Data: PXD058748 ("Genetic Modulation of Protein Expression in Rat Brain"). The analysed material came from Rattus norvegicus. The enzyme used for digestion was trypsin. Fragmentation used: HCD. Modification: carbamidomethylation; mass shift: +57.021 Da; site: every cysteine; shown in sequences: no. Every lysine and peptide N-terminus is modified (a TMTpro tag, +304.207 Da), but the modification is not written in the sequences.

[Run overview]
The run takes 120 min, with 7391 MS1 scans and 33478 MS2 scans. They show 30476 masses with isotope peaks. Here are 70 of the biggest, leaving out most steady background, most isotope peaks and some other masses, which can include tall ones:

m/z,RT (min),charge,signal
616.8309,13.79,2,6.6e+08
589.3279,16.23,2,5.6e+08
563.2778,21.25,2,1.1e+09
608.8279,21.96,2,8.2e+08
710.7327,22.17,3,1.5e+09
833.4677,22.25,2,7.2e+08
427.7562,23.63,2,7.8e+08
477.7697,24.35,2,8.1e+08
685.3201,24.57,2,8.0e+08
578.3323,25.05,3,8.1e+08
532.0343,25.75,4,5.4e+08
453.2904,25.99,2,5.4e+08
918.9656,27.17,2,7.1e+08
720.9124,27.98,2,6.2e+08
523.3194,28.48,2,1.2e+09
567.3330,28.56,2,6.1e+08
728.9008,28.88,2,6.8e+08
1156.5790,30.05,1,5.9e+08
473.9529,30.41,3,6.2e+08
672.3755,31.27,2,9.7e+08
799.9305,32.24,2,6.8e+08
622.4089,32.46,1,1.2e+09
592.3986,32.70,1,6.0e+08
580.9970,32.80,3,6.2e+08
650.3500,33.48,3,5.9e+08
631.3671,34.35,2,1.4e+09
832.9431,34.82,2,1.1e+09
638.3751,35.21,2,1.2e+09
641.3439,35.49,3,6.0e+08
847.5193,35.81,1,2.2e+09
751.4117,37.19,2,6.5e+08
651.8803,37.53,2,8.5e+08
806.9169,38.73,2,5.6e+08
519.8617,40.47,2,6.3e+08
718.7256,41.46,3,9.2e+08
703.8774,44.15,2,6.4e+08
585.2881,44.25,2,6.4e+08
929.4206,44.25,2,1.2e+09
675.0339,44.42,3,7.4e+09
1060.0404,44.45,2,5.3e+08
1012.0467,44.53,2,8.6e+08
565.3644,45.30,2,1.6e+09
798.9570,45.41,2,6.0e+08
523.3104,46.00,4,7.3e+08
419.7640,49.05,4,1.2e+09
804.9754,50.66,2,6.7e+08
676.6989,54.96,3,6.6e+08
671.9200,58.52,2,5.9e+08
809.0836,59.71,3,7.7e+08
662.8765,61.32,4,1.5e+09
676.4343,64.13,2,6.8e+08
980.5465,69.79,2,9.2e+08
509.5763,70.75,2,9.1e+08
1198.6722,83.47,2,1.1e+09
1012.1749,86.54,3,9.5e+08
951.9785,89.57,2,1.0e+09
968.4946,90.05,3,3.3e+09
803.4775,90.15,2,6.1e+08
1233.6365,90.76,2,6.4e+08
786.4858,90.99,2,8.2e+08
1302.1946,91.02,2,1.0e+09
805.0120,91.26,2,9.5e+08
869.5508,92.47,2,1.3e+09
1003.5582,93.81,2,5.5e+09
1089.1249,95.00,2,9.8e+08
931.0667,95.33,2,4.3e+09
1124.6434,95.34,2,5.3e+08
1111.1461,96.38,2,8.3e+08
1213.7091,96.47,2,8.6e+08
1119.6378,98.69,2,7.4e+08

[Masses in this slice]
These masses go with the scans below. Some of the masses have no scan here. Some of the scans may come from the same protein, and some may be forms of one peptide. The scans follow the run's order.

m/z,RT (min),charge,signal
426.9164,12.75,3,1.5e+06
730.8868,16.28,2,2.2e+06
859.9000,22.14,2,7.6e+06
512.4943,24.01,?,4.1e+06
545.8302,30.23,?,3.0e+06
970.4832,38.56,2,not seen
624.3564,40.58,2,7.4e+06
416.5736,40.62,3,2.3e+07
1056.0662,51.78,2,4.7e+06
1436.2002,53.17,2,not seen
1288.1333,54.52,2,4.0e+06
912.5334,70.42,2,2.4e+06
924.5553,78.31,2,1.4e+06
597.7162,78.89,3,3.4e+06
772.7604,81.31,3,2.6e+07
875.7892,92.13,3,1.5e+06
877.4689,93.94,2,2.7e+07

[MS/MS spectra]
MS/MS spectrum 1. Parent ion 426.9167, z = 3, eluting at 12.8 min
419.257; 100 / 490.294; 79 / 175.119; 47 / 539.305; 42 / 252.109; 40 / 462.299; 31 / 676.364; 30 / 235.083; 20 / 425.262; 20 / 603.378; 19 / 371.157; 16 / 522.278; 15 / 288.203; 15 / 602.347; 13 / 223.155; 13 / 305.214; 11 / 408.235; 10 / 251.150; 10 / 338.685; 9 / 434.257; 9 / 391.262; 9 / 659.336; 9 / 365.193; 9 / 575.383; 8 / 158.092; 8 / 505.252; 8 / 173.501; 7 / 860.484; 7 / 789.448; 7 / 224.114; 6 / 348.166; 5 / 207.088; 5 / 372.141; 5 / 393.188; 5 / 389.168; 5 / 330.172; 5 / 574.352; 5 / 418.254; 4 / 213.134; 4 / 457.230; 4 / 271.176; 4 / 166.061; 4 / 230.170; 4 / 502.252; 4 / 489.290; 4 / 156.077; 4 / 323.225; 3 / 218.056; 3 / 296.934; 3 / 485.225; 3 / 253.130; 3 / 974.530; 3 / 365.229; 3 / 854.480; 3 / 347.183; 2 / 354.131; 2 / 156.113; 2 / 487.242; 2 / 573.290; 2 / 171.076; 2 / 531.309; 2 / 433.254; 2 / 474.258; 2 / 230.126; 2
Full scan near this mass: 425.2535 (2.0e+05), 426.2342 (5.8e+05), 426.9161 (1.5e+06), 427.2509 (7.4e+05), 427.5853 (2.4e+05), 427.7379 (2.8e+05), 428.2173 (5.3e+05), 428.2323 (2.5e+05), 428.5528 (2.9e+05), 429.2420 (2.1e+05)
Ions assigned: 175.119 = y1 +R, 288.203 = y2 +I, 425.262 = y3 +H, 213.134 = y3^2, 539.305 = y4 +N, 676.364 = y5 +H, 338.685 = y5^2, 789.448 = y6 +I, 860.484 = y7 +A, 419.257 = b1 +N, 490.294 = b2 +A, 603.378 = b3 +I, 854.480 = b5 +HN, 158.092 = y1-NH3, 271.176 = y2-NH3, 408.235 = y3-NH3, 522.278 = y4-NH3, 659.336 = y5-NH3, 330.172 = y5-NH3^2, 391.262 = a1, 462.299 = a2, 575.383 = a3, 223.155 = int(IH-CO), 224.114 = int(HN-CO), 251.150 = int(IH), 252.109 = int(HN), 365.193 = int(IHN), 389.168 = int(HNH), 502.252 = int(IHNH), 305.214 = cleaved tag
Suggested sequence: NAIHNHIR
Conf.: confident
Also possible: none close
Protein: Huntingtin (Htt, P51111)

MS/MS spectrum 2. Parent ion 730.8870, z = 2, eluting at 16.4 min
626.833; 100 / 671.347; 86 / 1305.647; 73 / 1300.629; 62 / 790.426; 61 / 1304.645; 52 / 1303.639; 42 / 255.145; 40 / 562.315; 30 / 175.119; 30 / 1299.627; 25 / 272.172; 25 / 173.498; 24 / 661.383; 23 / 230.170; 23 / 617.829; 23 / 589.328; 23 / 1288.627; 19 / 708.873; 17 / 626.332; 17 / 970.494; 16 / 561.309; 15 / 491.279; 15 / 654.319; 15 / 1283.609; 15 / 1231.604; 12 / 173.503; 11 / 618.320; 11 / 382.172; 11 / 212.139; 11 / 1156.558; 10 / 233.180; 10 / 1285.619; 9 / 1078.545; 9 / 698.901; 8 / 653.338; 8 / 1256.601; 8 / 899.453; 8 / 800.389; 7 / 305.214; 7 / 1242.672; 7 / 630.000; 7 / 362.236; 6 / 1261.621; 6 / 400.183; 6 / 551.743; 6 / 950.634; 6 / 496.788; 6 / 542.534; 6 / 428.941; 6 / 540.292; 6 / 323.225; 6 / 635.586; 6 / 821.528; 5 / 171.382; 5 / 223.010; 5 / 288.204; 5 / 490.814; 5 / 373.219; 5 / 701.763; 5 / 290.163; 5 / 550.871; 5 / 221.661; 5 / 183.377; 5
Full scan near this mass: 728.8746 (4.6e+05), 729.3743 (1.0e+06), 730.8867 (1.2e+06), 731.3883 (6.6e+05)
Ions assigned: 175.119 = y1 +R, 272.172 = y2 +P, 373.219 = y3 +T, 671.347 = y7, 800.389 = y8 +E, 899.453 = y9 +V, 970.494 = y10 +A, 362.236 = b1 +G, 491.279 = b2 +E, 562.315 = b3 +A, 661.383 = b4 +V, 790.426 = b5 +E, 255.145 = y2-NH3, 653.338 = y7-H2O, 654.319 = y7-NH3, 400.183 = int(PSGGT), 305.214 = cleaved tag
Suggested sequence: GEAVEPSGGTPR
Conf.: confident
Also possible: none close
Protein: F-actin monooxygenase (Mical3, A0ABK0L0V3)

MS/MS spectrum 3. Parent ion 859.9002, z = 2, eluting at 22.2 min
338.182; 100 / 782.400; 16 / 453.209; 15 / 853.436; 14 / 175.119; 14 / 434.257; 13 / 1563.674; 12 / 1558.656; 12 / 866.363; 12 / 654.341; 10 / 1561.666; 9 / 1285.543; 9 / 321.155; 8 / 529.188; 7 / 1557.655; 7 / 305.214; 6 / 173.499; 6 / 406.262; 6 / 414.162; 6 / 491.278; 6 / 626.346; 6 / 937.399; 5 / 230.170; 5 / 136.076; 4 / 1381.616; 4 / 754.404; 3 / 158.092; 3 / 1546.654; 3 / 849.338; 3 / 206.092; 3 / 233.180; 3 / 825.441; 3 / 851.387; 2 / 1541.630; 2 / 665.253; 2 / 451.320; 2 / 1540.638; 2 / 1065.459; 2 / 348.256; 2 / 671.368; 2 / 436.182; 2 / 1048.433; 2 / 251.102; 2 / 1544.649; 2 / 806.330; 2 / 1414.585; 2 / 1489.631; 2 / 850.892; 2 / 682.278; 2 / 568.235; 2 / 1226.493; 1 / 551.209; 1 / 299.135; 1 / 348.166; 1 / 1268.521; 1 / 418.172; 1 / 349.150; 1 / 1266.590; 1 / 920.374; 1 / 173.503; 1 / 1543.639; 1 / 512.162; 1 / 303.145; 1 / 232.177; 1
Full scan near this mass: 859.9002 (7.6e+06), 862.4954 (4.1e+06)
Ions assigned: 175.119 = y1 +R, 338.182 = y2 +Y, 453.209 = y3 +D, 568.235 = y4 +D, 682.278 = y5 +N, 866.363 = y7 +PS, 937.399 = y8 +A, 1065.459 = y9 +Q, 1285.543 = y11 +GY, 434.257 = b1 +E, 491.278 = b2 +G, 654.341 = b3 +Y, 782.400 = b4 +Q, 853.436 = b5 +A, 1266.590 = b9, 1381.616 = b10 +D, 158.092 = y1-NH3, 321.155 = y2-NH3, 436.182 = y3-NH3, 551.209 = y4-NH3, 665.253 = y5-NH3, 849.338 = y7-NH3, 920.374 = y8-NH3, 1048.433 = y9-NH3, 1268.521 = y11-NH3, 406.262 = a1, 626.346 = a3, 754.404 = a4, 825.441 = a5, 850.892 = precursor-H2O^2, 851.387 = precursor-NH3^2, 299.135 = int(PSN), 349.150 = int(GYQ), 414.162 = int(PSND), 529.188 = int(PSNDD), 136.076 = immonium Y, 305.214 = cleaved tag
Suggested sequence: EGYQAPSNDDYR
Conf.: confident
Also possible: none close
Protein: Family with sequence similarity 171, member A1 (Fam171a1, A0ABK0M7I5)

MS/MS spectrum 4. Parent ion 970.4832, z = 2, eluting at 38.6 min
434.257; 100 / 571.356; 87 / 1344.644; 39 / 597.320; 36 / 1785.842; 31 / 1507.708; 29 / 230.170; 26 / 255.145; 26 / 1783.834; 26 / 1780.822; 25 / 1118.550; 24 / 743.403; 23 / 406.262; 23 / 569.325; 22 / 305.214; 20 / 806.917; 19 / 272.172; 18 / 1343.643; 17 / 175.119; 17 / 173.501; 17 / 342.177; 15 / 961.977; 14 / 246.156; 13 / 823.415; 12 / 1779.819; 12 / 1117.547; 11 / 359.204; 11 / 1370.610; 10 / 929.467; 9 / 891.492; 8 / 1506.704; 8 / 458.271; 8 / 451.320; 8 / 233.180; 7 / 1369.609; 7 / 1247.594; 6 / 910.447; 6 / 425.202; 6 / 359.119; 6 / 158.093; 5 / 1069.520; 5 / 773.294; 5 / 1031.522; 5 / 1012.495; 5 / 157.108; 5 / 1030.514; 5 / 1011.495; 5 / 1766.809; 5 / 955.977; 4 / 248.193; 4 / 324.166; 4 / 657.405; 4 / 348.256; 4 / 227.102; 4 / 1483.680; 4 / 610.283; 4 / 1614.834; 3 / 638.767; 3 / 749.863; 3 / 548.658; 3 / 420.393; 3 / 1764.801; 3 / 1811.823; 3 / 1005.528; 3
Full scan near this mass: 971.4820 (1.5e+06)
Ions assigned: 175.119 = y1 +R, 272.172 = y2 +P, 359.204 = y3 +S, 458.271 = y4 +V, 571.356 = y5 +L, 743.403 = y7 +GD, 929.467 = y9 +GE, 1030.514 = y10 +T, 1117.547 = y11 +S, 1343.643 = y13 +PE, 1506.704 = y14 +Y, 434.257 = b1 +E, 597.320 = b2 +Y, 823.415 = b4 +PE, 910.447 = b5 +S, 1011.495 = b6 +T, 1369.609 = b10, 157.108 = y1-H2O, 158.093 = y1-NH3, 255.145 = y2-NH3, 342.177 = y3-NH3, 406.262 = a1, 569.325 = a2, 961.977 = precursor-NH3^2, 227.102 = int(PE), 359.119 = int(GEGD), 305.214 = cleaved tag, 1012.495 = b6 13C, 1031.522 = y10 13C, 1370.610 = b10 13C
Suggested sequence: EYPESTGEGDLVSPR
Conf.: confident
Also possible: none close
Protein: G protein-regulated inducer of neurite outgrowth 1 (Gprin1, A0A8I6AJM0)

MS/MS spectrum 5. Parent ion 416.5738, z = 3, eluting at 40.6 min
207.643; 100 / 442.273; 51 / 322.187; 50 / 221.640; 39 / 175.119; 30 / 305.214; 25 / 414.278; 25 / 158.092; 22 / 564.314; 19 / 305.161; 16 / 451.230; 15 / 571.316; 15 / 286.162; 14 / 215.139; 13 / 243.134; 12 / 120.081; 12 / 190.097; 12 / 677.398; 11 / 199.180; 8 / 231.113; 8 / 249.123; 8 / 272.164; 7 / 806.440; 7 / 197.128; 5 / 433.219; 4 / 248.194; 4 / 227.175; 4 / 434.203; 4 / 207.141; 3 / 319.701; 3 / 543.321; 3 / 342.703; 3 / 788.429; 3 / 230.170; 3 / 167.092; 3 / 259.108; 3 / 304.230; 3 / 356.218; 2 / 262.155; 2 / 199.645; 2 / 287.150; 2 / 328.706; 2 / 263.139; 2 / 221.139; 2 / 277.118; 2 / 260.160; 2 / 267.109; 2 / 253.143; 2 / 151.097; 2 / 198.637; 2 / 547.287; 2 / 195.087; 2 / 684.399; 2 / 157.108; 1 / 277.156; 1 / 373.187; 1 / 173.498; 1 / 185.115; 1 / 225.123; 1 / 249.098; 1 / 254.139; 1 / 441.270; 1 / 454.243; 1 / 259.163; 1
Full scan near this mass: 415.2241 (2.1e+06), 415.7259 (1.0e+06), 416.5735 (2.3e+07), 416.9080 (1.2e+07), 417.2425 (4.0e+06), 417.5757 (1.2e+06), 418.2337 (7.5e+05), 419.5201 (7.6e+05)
Ions assigned: 175.119 = y1 +R, 322.187 = y2 +F, 451.230 = y3 +E, 564.314 = y4 +I, 677.398 = y5 +L, 806.440 = y6 +E, 442.273 = b1 +H, 221.640 = b1^2, 571.316 = b2 +E, 286.162 = b2^2, 684.399 = b3 +L, 342.703 = b3^2, 157.108 = y1-H2O, 158.092 = y1-NH3, 305.161 = y2-NH3, 433.219 = y3-H2O, 434.203 = y3-NH3, 547.287 = y4-NH3, 788.429 = y6-H2O, 277.156 = b2-H2O^2, 414.278 = a1, 543.321 = a2, 199.180 = int(LI-CO), 215.139 = int(EL-CO), 225.123 = int(EL-H2O), 227.175 = int(LI), 243.134 = int(EL), 249.123 = int(EF-CO), 259.108 = int(EF-H2O), 277.118 = int(EF), 356.218 = int(ELI), 120.081 = immonium F, 305.214 = cleaved tag
Suggested sequence: HELIEFR
Conf.: confident
Also possible: none close
Protein: Clathrin heavy chain 1 (Cltc, P11442)

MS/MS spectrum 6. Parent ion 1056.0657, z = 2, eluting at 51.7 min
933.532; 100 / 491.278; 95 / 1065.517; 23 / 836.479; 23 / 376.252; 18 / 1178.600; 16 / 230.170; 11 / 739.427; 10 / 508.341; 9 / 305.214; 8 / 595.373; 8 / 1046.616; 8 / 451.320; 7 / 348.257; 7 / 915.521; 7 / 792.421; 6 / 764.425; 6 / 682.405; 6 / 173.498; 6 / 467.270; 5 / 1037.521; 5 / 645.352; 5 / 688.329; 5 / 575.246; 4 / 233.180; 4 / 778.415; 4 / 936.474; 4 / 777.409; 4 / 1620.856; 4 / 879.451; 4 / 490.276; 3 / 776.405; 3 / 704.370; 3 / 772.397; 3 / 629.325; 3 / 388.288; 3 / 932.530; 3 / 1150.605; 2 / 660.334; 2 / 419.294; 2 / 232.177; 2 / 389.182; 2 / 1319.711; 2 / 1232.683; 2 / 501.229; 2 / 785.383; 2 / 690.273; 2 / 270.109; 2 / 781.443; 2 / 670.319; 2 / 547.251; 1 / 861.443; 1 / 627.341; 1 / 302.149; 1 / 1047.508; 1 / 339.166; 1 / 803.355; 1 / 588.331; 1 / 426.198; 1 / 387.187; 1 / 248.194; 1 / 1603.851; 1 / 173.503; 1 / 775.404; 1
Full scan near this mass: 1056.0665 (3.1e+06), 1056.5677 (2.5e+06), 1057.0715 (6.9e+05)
Ions assigned: 451.320 = y1 +K, 508.341 = y2 +G, 595.373 = y3 +S, 682.405 = y4 +S, 739.427 = y5 +G, 836.479 = y6 +P, 933.532 = y7 +P, 1046.616 = y8 +L, 1232.683 = y10 +GE, 1319.711 = y11 +S, 1620.856 = y14 +PGF, 376.252 = b1 +A, 491.278 = b2 +D, 588.331 = b3 +P, 645.352 = b4 +G, 792.421 = b5 +F, 879.451 = b6 +S, 936.474 = b7 +G, 1065.517 = b8 +E, 1178.600 = b9 +L, 915.521 = y7-H2O, 627.341 = b4-H2O, 861.443 = b6-H2O, 1047.508 = b8-H2O, 348.257 = a1, 764.425 = a5, 1037.521 = a8, 1150.605 = a9, 270.109 = int(DPG), 302.149 = int(PGF), 339.166 = int(PPGS), 387.187 = int(SGEL), 389.182 = int(PGFS), 426.198 = int(PPGSS), 575.246 = int(PGFSGE), 305.214 = cleaved tag
Suggested sequence: ADPGFSGELPPGSSGK
Conf.: confident
Also possible: none close
Protein: G protein-regulated inducer of neurite outgrowth 1 (Gprin1, A0A8I6AJM0)

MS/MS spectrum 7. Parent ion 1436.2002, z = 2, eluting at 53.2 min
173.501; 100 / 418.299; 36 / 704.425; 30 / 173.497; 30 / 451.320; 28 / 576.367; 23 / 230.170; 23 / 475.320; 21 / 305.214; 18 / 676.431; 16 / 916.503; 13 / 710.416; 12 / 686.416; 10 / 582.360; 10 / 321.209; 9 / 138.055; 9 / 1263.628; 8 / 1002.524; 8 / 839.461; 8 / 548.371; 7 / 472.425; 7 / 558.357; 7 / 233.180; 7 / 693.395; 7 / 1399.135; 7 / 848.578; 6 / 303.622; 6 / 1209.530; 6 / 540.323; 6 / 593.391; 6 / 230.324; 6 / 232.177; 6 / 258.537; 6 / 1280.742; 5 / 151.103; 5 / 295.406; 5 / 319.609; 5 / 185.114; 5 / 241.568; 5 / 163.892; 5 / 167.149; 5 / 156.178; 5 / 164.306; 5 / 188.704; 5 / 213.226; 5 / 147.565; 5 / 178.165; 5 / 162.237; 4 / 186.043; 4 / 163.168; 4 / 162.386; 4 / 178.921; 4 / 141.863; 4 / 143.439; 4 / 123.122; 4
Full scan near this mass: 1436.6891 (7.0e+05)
Ions assigned: 451.320 = y1 +K, 582.360 = y2 +M, 710.416 = y3 +Q, 839.461 = y4 +E, 1002.524 = y5 +Y, 418.299 = b1 +L, 475.320 = b2 +G, 576.367 = b3 +T, 704.425 = b4 +Q, 916.503 = b6 +PD, 693.395 = y3-NH3, 558.357 = b3-H2O, 686.416 = b4-H2O, 548.371 = a3, 676.431 = a4, 305.214 = cleaved tag
Suggested sequence: LGTQPDSGSSTYQENYEQMK
Conf.: confident
Also possible: none close
Protein: Methylcrotonoyl-CoA carboxylase beta chain, mitochondrial (Mccc2, Q5XIT9)

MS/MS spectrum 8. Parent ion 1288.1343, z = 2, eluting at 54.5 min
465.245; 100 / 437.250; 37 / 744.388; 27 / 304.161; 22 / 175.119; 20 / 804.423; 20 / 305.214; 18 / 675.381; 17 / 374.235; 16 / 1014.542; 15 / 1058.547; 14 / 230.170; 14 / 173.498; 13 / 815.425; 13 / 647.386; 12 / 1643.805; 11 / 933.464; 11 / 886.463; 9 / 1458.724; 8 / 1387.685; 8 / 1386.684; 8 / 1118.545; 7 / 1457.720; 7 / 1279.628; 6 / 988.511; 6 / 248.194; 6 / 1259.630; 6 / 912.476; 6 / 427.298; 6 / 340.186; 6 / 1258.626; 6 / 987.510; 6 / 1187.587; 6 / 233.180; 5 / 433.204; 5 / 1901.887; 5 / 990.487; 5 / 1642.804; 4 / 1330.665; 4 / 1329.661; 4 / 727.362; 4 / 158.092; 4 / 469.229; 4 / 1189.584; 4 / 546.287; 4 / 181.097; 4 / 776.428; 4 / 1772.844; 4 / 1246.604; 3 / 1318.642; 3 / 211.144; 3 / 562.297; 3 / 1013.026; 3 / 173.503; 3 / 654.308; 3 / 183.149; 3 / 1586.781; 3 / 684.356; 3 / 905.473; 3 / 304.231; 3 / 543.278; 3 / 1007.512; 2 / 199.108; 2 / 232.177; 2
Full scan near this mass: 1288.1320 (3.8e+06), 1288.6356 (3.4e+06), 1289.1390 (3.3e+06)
Ions assigned: 175.119 = y1 +R, 304.161 = y2 +E, 433.204 = y3 +E, 546.287 = y4 +L, 744.388 = y6 +PT, 815.425 = y7 +A, 886.463 = y8 +A, 987.510 = y9 +T, 1058.547 = y10 +A, 1187.587 = y11 +E, 1258.626 = y12 +A, 1329.661 = y13 +A, 1386.684 = y14 +G, 1457.720 = y15 +A, 1642.804 = y17 +GQ, 465.245 = b1 +C, 562.297 = b2 +P, 675.381 = b3 +L, 804.423 = b4 +E, 933.464 = b5 +E, 990.487 = b6 +G, 1118.545 = b7 +Q, 1189.584 = b8 +A, 1246.604 = b9 +G, 158.092 = y1-NH3, 727.362 = y6-NH3, 437.250 = a1, 647.386 = a3, 776.428 = a4, 905.473 = a5, 1279.628 = precursor-NH3^2, 181.097 = int(PT-H2O), 183.149 = int(PL-CO), 199.108 = int(PT), 211.144 = int(PL), 340.186 = int(PLE), 469.229 = int(PLEE), 654.308 = int(PLEEGQ), 305.214 = cleaved tag, 988.511 = y9 13C, 1259.630 = y12 13C, 1330.665 = y13 13C, 1387.685 = y14 13C, 1458.724 = y15 13C
Suggested sequence: CPLEEGQAGAAEATAAPTLEER
Conf.: confident
Also possible: none close
Protein: G-protein-signaling modulator 1 (Gpsm1, Q9R080)

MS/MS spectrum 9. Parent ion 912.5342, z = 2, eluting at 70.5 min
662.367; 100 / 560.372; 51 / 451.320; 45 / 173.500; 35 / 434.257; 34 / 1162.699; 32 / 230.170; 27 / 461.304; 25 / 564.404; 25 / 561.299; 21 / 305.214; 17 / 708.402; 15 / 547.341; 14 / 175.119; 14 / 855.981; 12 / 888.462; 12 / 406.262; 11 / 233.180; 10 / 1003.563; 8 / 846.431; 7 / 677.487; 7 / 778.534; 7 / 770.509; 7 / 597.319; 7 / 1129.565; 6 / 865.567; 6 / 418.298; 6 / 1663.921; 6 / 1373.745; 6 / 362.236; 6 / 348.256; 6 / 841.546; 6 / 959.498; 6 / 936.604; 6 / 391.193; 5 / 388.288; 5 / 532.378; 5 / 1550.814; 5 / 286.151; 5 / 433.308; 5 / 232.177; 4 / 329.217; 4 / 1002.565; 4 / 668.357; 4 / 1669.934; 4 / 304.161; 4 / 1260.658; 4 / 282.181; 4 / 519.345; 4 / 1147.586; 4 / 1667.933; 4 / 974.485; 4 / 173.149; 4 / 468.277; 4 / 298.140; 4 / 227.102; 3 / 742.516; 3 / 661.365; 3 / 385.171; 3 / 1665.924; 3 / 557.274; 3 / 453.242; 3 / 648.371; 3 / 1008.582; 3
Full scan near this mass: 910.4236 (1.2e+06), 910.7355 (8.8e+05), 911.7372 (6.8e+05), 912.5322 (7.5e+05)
Ions assigned: 451.320 = y1 +K, 564.404 = y2 +L, 677.487 = y3 +I, 778.534 = y4 +T, 865.567 = y5 +S, 936.604 = y6 +A, 1162.699 = y8 +PE, 434.257 = b1 +E, 547.341 = b2 +L, 662.367 = b3 +D, 888.462 = b5 +PE, 959.498 = b6 +A, 1147.586 = b8 +ST, 1260.658 = b9 +I, 1373.745 = b10 +L, 433.308 = y1-H2O, 1129.565 = b8-H2O, 406.262 = a1, 519.345 = a2, 227.102 = int(PE), 298.140 = int(PEA), 385.171 = int(PEAS), 305.214 = cleaved tag
Suggested sequence: ELDPEASTILK
Conf.: confident
Also possible: none close
Protein: Protein unc-13 homolog C (Unc13c, Q62770)

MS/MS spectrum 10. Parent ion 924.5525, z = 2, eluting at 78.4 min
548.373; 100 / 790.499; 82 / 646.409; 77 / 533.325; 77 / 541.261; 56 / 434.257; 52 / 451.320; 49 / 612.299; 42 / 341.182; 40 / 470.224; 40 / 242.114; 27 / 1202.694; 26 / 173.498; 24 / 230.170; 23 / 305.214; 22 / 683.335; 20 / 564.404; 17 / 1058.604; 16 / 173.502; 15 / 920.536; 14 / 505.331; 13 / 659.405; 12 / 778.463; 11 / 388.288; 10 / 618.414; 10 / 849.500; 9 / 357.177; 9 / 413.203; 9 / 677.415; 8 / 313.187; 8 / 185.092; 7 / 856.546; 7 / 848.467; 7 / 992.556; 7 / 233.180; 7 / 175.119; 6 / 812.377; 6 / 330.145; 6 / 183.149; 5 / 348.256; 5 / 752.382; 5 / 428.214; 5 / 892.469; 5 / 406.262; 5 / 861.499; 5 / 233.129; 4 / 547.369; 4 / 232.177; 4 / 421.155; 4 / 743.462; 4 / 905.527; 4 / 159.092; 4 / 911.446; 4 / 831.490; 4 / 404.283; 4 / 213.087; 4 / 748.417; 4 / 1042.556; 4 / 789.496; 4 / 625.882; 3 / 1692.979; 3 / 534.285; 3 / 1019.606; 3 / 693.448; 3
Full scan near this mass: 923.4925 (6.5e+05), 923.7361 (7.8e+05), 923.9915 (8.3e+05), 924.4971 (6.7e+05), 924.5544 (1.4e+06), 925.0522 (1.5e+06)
Ions assigned: 451.320 = y1 +K, 564.404 = y2 +L, 693.448 = y3 +E, 790.499 = y4 +P, 905.527 = y5 +D, 992.556 = y6 +S, 1202.694 = y8 +PI, 434.257 = b1 +E, 533.325 = b2 +V, 646.409 = b3 +I, 743.462 = b4 +P, 856.546 = b5 +I, 1058.604 = b7 +SD, 406.262 = a1, 505.331 = a2, 618.414 = a3, 185.092 = int(DP-CO), 213.087 = int(DP), 413.203 = int(PISD), 305.214 = cleaved tag
Suggested sequence: EVIPISDPELK
Conf.: confident
Also possible: none close
Protein: SMEK homolog 1 (Ppp4r3a, A0A8I6AS21)

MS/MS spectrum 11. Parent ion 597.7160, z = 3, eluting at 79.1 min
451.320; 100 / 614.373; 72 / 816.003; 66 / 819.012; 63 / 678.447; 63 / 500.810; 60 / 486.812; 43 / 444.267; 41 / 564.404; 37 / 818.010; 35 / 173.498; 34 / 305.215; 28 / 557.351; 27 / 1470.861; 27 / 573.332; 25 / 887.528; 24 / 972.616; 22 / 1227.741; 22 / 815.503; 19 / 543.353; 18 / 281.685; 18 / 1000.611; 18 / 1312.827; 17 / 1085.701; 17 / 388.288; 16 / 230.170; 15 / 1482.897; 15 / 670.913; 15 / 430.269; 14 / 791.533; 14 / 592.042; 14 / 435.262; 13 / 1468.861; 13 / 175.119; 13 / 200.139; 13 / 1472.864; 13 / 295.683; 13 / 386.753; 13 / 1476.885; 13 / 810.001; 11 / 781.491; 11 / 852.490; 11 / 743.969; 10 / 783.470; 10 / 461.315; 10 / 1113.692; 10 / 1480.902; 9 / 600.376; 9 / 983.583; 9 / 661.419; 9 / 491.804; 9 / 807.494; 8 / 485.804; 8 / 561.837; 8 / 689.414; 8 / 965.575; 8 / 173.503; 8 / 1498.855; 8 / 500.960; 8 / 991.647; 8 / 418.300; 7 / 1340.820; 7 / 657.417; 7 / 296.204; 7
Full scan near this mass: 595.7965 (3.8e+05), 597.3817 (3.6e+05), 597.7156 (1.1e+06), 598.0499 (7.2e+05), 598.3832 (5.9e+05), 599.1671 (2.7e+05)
Ions assigned: 451.320 = y1 +K, 564.404 = y2 +L, 678.447 = y3 +N, 791.533 = y4 +I, 991.647 = y6 +SL, 461.315 = b1 +R, 295.683 = b2^2 +E, 887.528 = b5 +PLS, 444.267 = b5^2, 1000.611 = b6 +L, 500.810 = b6^2, 1113.692 = b7 +I, 557.351 = b7^2, 1227.741 = b8 +N, 614.373 = b8^2, 1340.820 = b9 +L, 670.913 = b9^2, 661.419 = y3-NH3, 1312.827 = y9-H2O, 573.332 = b2-NH3, 783.470 = b4-NH3, 435.262 = b5-H2O^2, 983.583 = b6-NH3, 491.804 = b6-H2O^2, 972.616 = a6, 1085.701 = a7, 592.042 = precursor-NH3^3, 305.215 = cleaved tag
Suggested sequence: REPLSLINLK
Conf.: confident
Also possible: none close
Protein: Serine/threonine-protein phosphatase PGAM5, mitochondrial (Pgam5, Q562B5)

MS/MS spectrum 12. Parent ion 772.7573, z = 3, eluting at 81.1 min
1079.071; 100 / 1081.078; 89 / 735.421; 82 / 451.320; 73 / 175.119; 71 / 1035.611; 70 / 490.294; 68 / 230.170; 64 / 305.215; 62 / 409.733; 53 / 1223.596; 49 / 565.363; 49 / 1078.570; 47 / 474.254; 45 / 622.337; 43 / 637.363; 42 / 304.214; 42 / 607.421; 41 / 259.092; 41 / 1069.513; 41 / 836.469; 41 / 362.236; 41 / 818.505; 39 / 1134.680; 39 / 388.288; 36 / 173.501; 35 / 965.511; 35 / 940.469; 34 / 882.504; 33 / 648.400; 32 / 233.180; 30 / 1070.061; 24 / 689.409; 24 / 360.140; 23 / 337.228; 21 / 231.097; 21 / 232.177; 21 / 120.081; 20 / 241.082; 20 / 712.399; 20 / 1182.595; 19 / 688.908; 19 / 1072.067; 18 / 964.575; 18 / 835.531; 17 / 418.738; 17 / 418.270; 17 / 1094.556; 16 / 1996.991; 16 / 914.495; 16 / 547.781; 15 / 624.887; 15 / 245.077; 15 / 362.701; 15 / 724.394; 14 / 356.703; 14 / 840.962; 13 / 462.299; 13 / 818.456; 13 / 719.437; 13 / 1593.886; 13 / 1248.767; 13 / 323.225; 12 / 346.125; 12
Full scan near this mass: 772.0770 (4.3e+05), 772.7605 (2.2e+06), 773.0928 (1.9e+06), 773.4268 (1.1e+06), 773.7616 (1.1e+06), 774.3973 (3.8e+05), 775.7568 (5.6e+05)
Ions assigned: 175.119 = y1 +R, 607.421 = y2 +K, 304.214 = y2^2, 835.531 = y4 +VE, 418.270 = y4^2, 964.575 = y5 +E, 1035.611 = y6 +A, 1134.680 = y7 +V, 688.908 = y9^2 +EL, 362.236 = b1 +G, 490.294 = b2 +Q, 637.363 = b3 +F, 724.394 = b4 +S, 940.469 = b6 +TD, 1069.513 = b7 +E, 1182.595 = b8 +L, 719.437 = y3-NH3, 818.505 = y4-NH3, 462.299 = a2, 346.125 = int(TDE), 120.081 = immonium F, 305.215 = cleaved tag, 689.409 = y9^2 13C
Suggested sequence: GQFSTDELVAEVEKR
Conf.: confident
Also possible: none close
Protein: Clathrin heavy chain 1 (Cltc, P11442)

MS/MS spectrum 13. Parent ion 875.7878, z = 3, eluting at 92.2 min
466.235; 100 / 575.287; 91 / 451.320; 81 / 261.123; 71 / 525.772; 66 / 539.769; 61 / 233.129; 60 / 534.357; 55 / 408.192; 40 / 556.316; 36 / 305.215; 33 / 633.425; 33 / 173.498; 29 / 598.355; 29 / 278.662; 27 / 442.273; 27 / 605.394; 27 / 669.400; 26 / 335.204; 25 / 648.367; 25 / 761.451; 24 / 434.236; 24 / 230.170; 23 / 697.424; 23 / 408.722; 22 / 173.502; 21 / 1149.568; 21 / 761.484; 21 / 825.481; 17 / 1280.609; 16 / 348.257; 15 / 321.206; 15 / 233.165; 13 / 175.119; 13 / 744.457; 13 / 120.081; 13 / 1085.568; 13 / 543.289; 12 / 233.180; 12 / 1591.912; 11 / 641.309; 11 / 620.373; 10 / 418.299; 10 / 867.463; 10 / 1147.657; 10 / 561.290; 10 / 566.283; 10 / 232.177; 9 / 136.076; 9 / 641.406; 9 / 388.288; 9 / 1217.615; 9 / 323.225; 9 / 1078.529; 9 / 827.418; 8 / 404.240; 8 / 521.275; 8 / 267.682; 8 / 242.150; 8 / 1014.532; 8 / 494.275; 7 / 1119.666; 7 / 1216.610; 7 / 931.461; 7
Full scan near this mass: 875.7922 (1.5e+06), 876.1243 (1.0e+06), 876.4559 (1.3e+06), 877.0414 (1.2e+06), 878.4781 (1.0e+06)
Ions assigned: 451.320 = y1 +K, 598.355 = y2 +M[Oxidation], 697.424 = y3 +V, 825.481 = y4 +Q, 442.273 = b1 +H, 556.316 = b2 +N, 278.662 = b2^2, 669.400 = b3 +I, 335.204 = b3^2, 408.722 = b4^2 +M[Oxidation], 931.461 = b5 +D, 466.235 = b5^2, 1078.529 = b6 +F, 539.769 = b6^2, 1149.568 = b7 +A, 575.287 = b7^2, 1280.609 = b8 +M, 534.357 = y2-CH4SO, 633.425 = y3-CH4SO, 761.484 = y4-CH4SO, 867.463 = b5-CH4SO, 1014.532 = b6-CH4SO, 1085.568 = b7-CH4SO, 566.283 = b7-H2O^2, 1216.610 = b8-CH4SO, 641.406 = a3, 233.129 = int(PY-CO), 242.150 = int(IQ), 261.123 = int(PY), 408.192 = int(PYF), 521.275 = int(PYFI), 120.081 = immonium F, 136.076 = immonium Y, 305.215 = cleaved tag, 1217.615 = b8-CH4SO 13C
Suggested sequence: HNIM[Oxidation]DFAMPYFIQVM[Oxidation]K
Conf.: confident
Also possible: none close
Protein: Clathrin heavy chain 1 (Cltc, P11442)

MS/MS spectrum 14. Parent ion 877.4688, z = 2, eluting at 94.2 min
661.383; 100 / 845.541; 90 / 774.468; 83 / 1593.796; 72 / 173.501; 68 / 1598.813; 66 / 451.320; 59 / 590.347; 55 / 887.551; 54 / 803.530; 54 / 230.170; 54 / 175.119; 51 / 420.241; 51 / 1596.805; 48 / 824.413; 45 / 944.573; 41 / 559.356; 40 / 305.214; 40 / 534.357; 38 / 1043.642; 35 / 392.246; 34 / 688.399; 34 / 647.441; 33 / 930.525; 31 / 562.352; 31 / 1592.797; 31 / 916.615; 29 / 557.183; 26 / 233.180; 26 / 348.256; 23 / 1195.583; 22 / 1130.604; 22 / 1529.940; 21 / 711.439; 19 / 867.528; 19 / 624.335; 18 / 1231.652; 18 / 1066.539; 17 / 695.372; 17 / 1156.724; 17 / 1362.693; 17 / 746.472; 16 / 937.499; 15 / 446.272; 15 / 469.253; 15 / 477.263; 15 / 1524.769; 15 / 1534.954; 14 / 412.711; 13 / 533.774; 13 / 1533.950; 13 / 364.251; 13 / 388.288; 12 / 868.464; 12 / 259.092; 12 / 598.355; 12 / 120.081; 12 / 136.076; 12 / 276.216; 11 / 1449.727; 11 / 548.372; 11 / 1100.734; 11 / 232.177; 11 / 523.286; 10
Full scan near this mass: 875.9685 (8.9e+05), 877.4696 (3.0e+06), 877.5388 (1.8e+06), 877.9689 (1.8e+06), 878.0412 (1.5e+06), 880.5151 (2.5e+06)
Ions assigned: 175.119 = y1 +R, 446.272 = y4 +ASI, 559.356 = y5 +L, 688.399 = y6 +E, 930.525 = y8 +LE, 1130.604 = y10 +AE, 1231.652 = y11 +T, 1362.693 = y12 +M, 392.246 = b1 +S, 523.286 = b2 +M, 624.335 = b3 +T, 695.372 = b4 +A, 824.413 = b5 +E, 937.499 = b6 +L, 1066.539 = b7 +E, 1195.583 = b8 +E, 364.251 = a1, 868.464 = precursor-H2O^2, 305.214 = cleaved tag
Suggested sequence: SMTAELEELASIR
Conf.: confident
Also possible: none close
Protein: SH3 and multiple ankyrin repeat domains protein 3 (Shank3, Q9JLU4)

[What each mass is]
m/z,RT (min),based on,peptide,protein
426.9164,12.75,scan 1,NAIHNHIR,Htt
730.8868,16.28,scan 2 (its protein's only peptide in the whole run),GEAVEPSGGTPR,Mical3 (rests on one peptide)
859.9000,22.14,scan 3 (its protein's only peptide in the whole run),EGYQAPSNDDYR,Fam171a1 (rests on one peptide)
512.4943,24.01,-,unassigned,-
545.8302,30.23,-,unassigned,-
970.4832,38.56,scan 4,EYPESTGEGDLVSPR,Gprin1
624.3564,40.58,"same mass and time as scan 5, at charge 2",HELIEFR,Cltc
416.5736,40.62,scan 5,HELIEFR,Cltc
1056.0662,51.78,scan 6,ADPGFSGELPPGSSGK,Gprin1
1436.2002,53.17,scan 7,LGTQPDSGSSTYQENYEQMK,Mccc2
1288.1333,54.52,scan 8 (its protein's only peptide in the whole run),CPLEEGQAGAAEATAAPTLEER,Gpsm1 (rests on one peptide)
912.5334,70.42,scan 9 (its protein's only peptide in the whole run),ELDPEASTILK,Unc13c (rests on one peptide)
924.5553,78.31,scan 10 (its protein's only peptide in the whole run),EVIPISDPELK,Ppp4r3a (rests on one peptide)
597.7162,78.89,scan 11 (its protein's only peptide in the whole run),REPLSLINLK,Pgam5 (rests on one peptide)
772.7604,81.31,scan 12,GQFSTDELVAEVEKR,Cltc
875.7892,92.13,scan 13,HNIM[Oxidation]DFAMPYFIQVM[Oxidation]K,Cltc
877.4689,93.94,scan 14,SMTAELEELASIR,Shank3

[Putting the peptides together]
- Scans 4 and 6: 2 peptides of G protein-regulated inducer of neurite outgrowth 1 (Gprin1, A0A8I6AJM0). These scans cover residues 209-223 and 233-248 of its 914 residues.
- Scans 5, 12 and 13: 3 peptides of Clathrin heavy chain 1 (Cltc, P11442). These scans cover residues 838-852, 1502-1508 and 1589-1604 of its 1675 residues.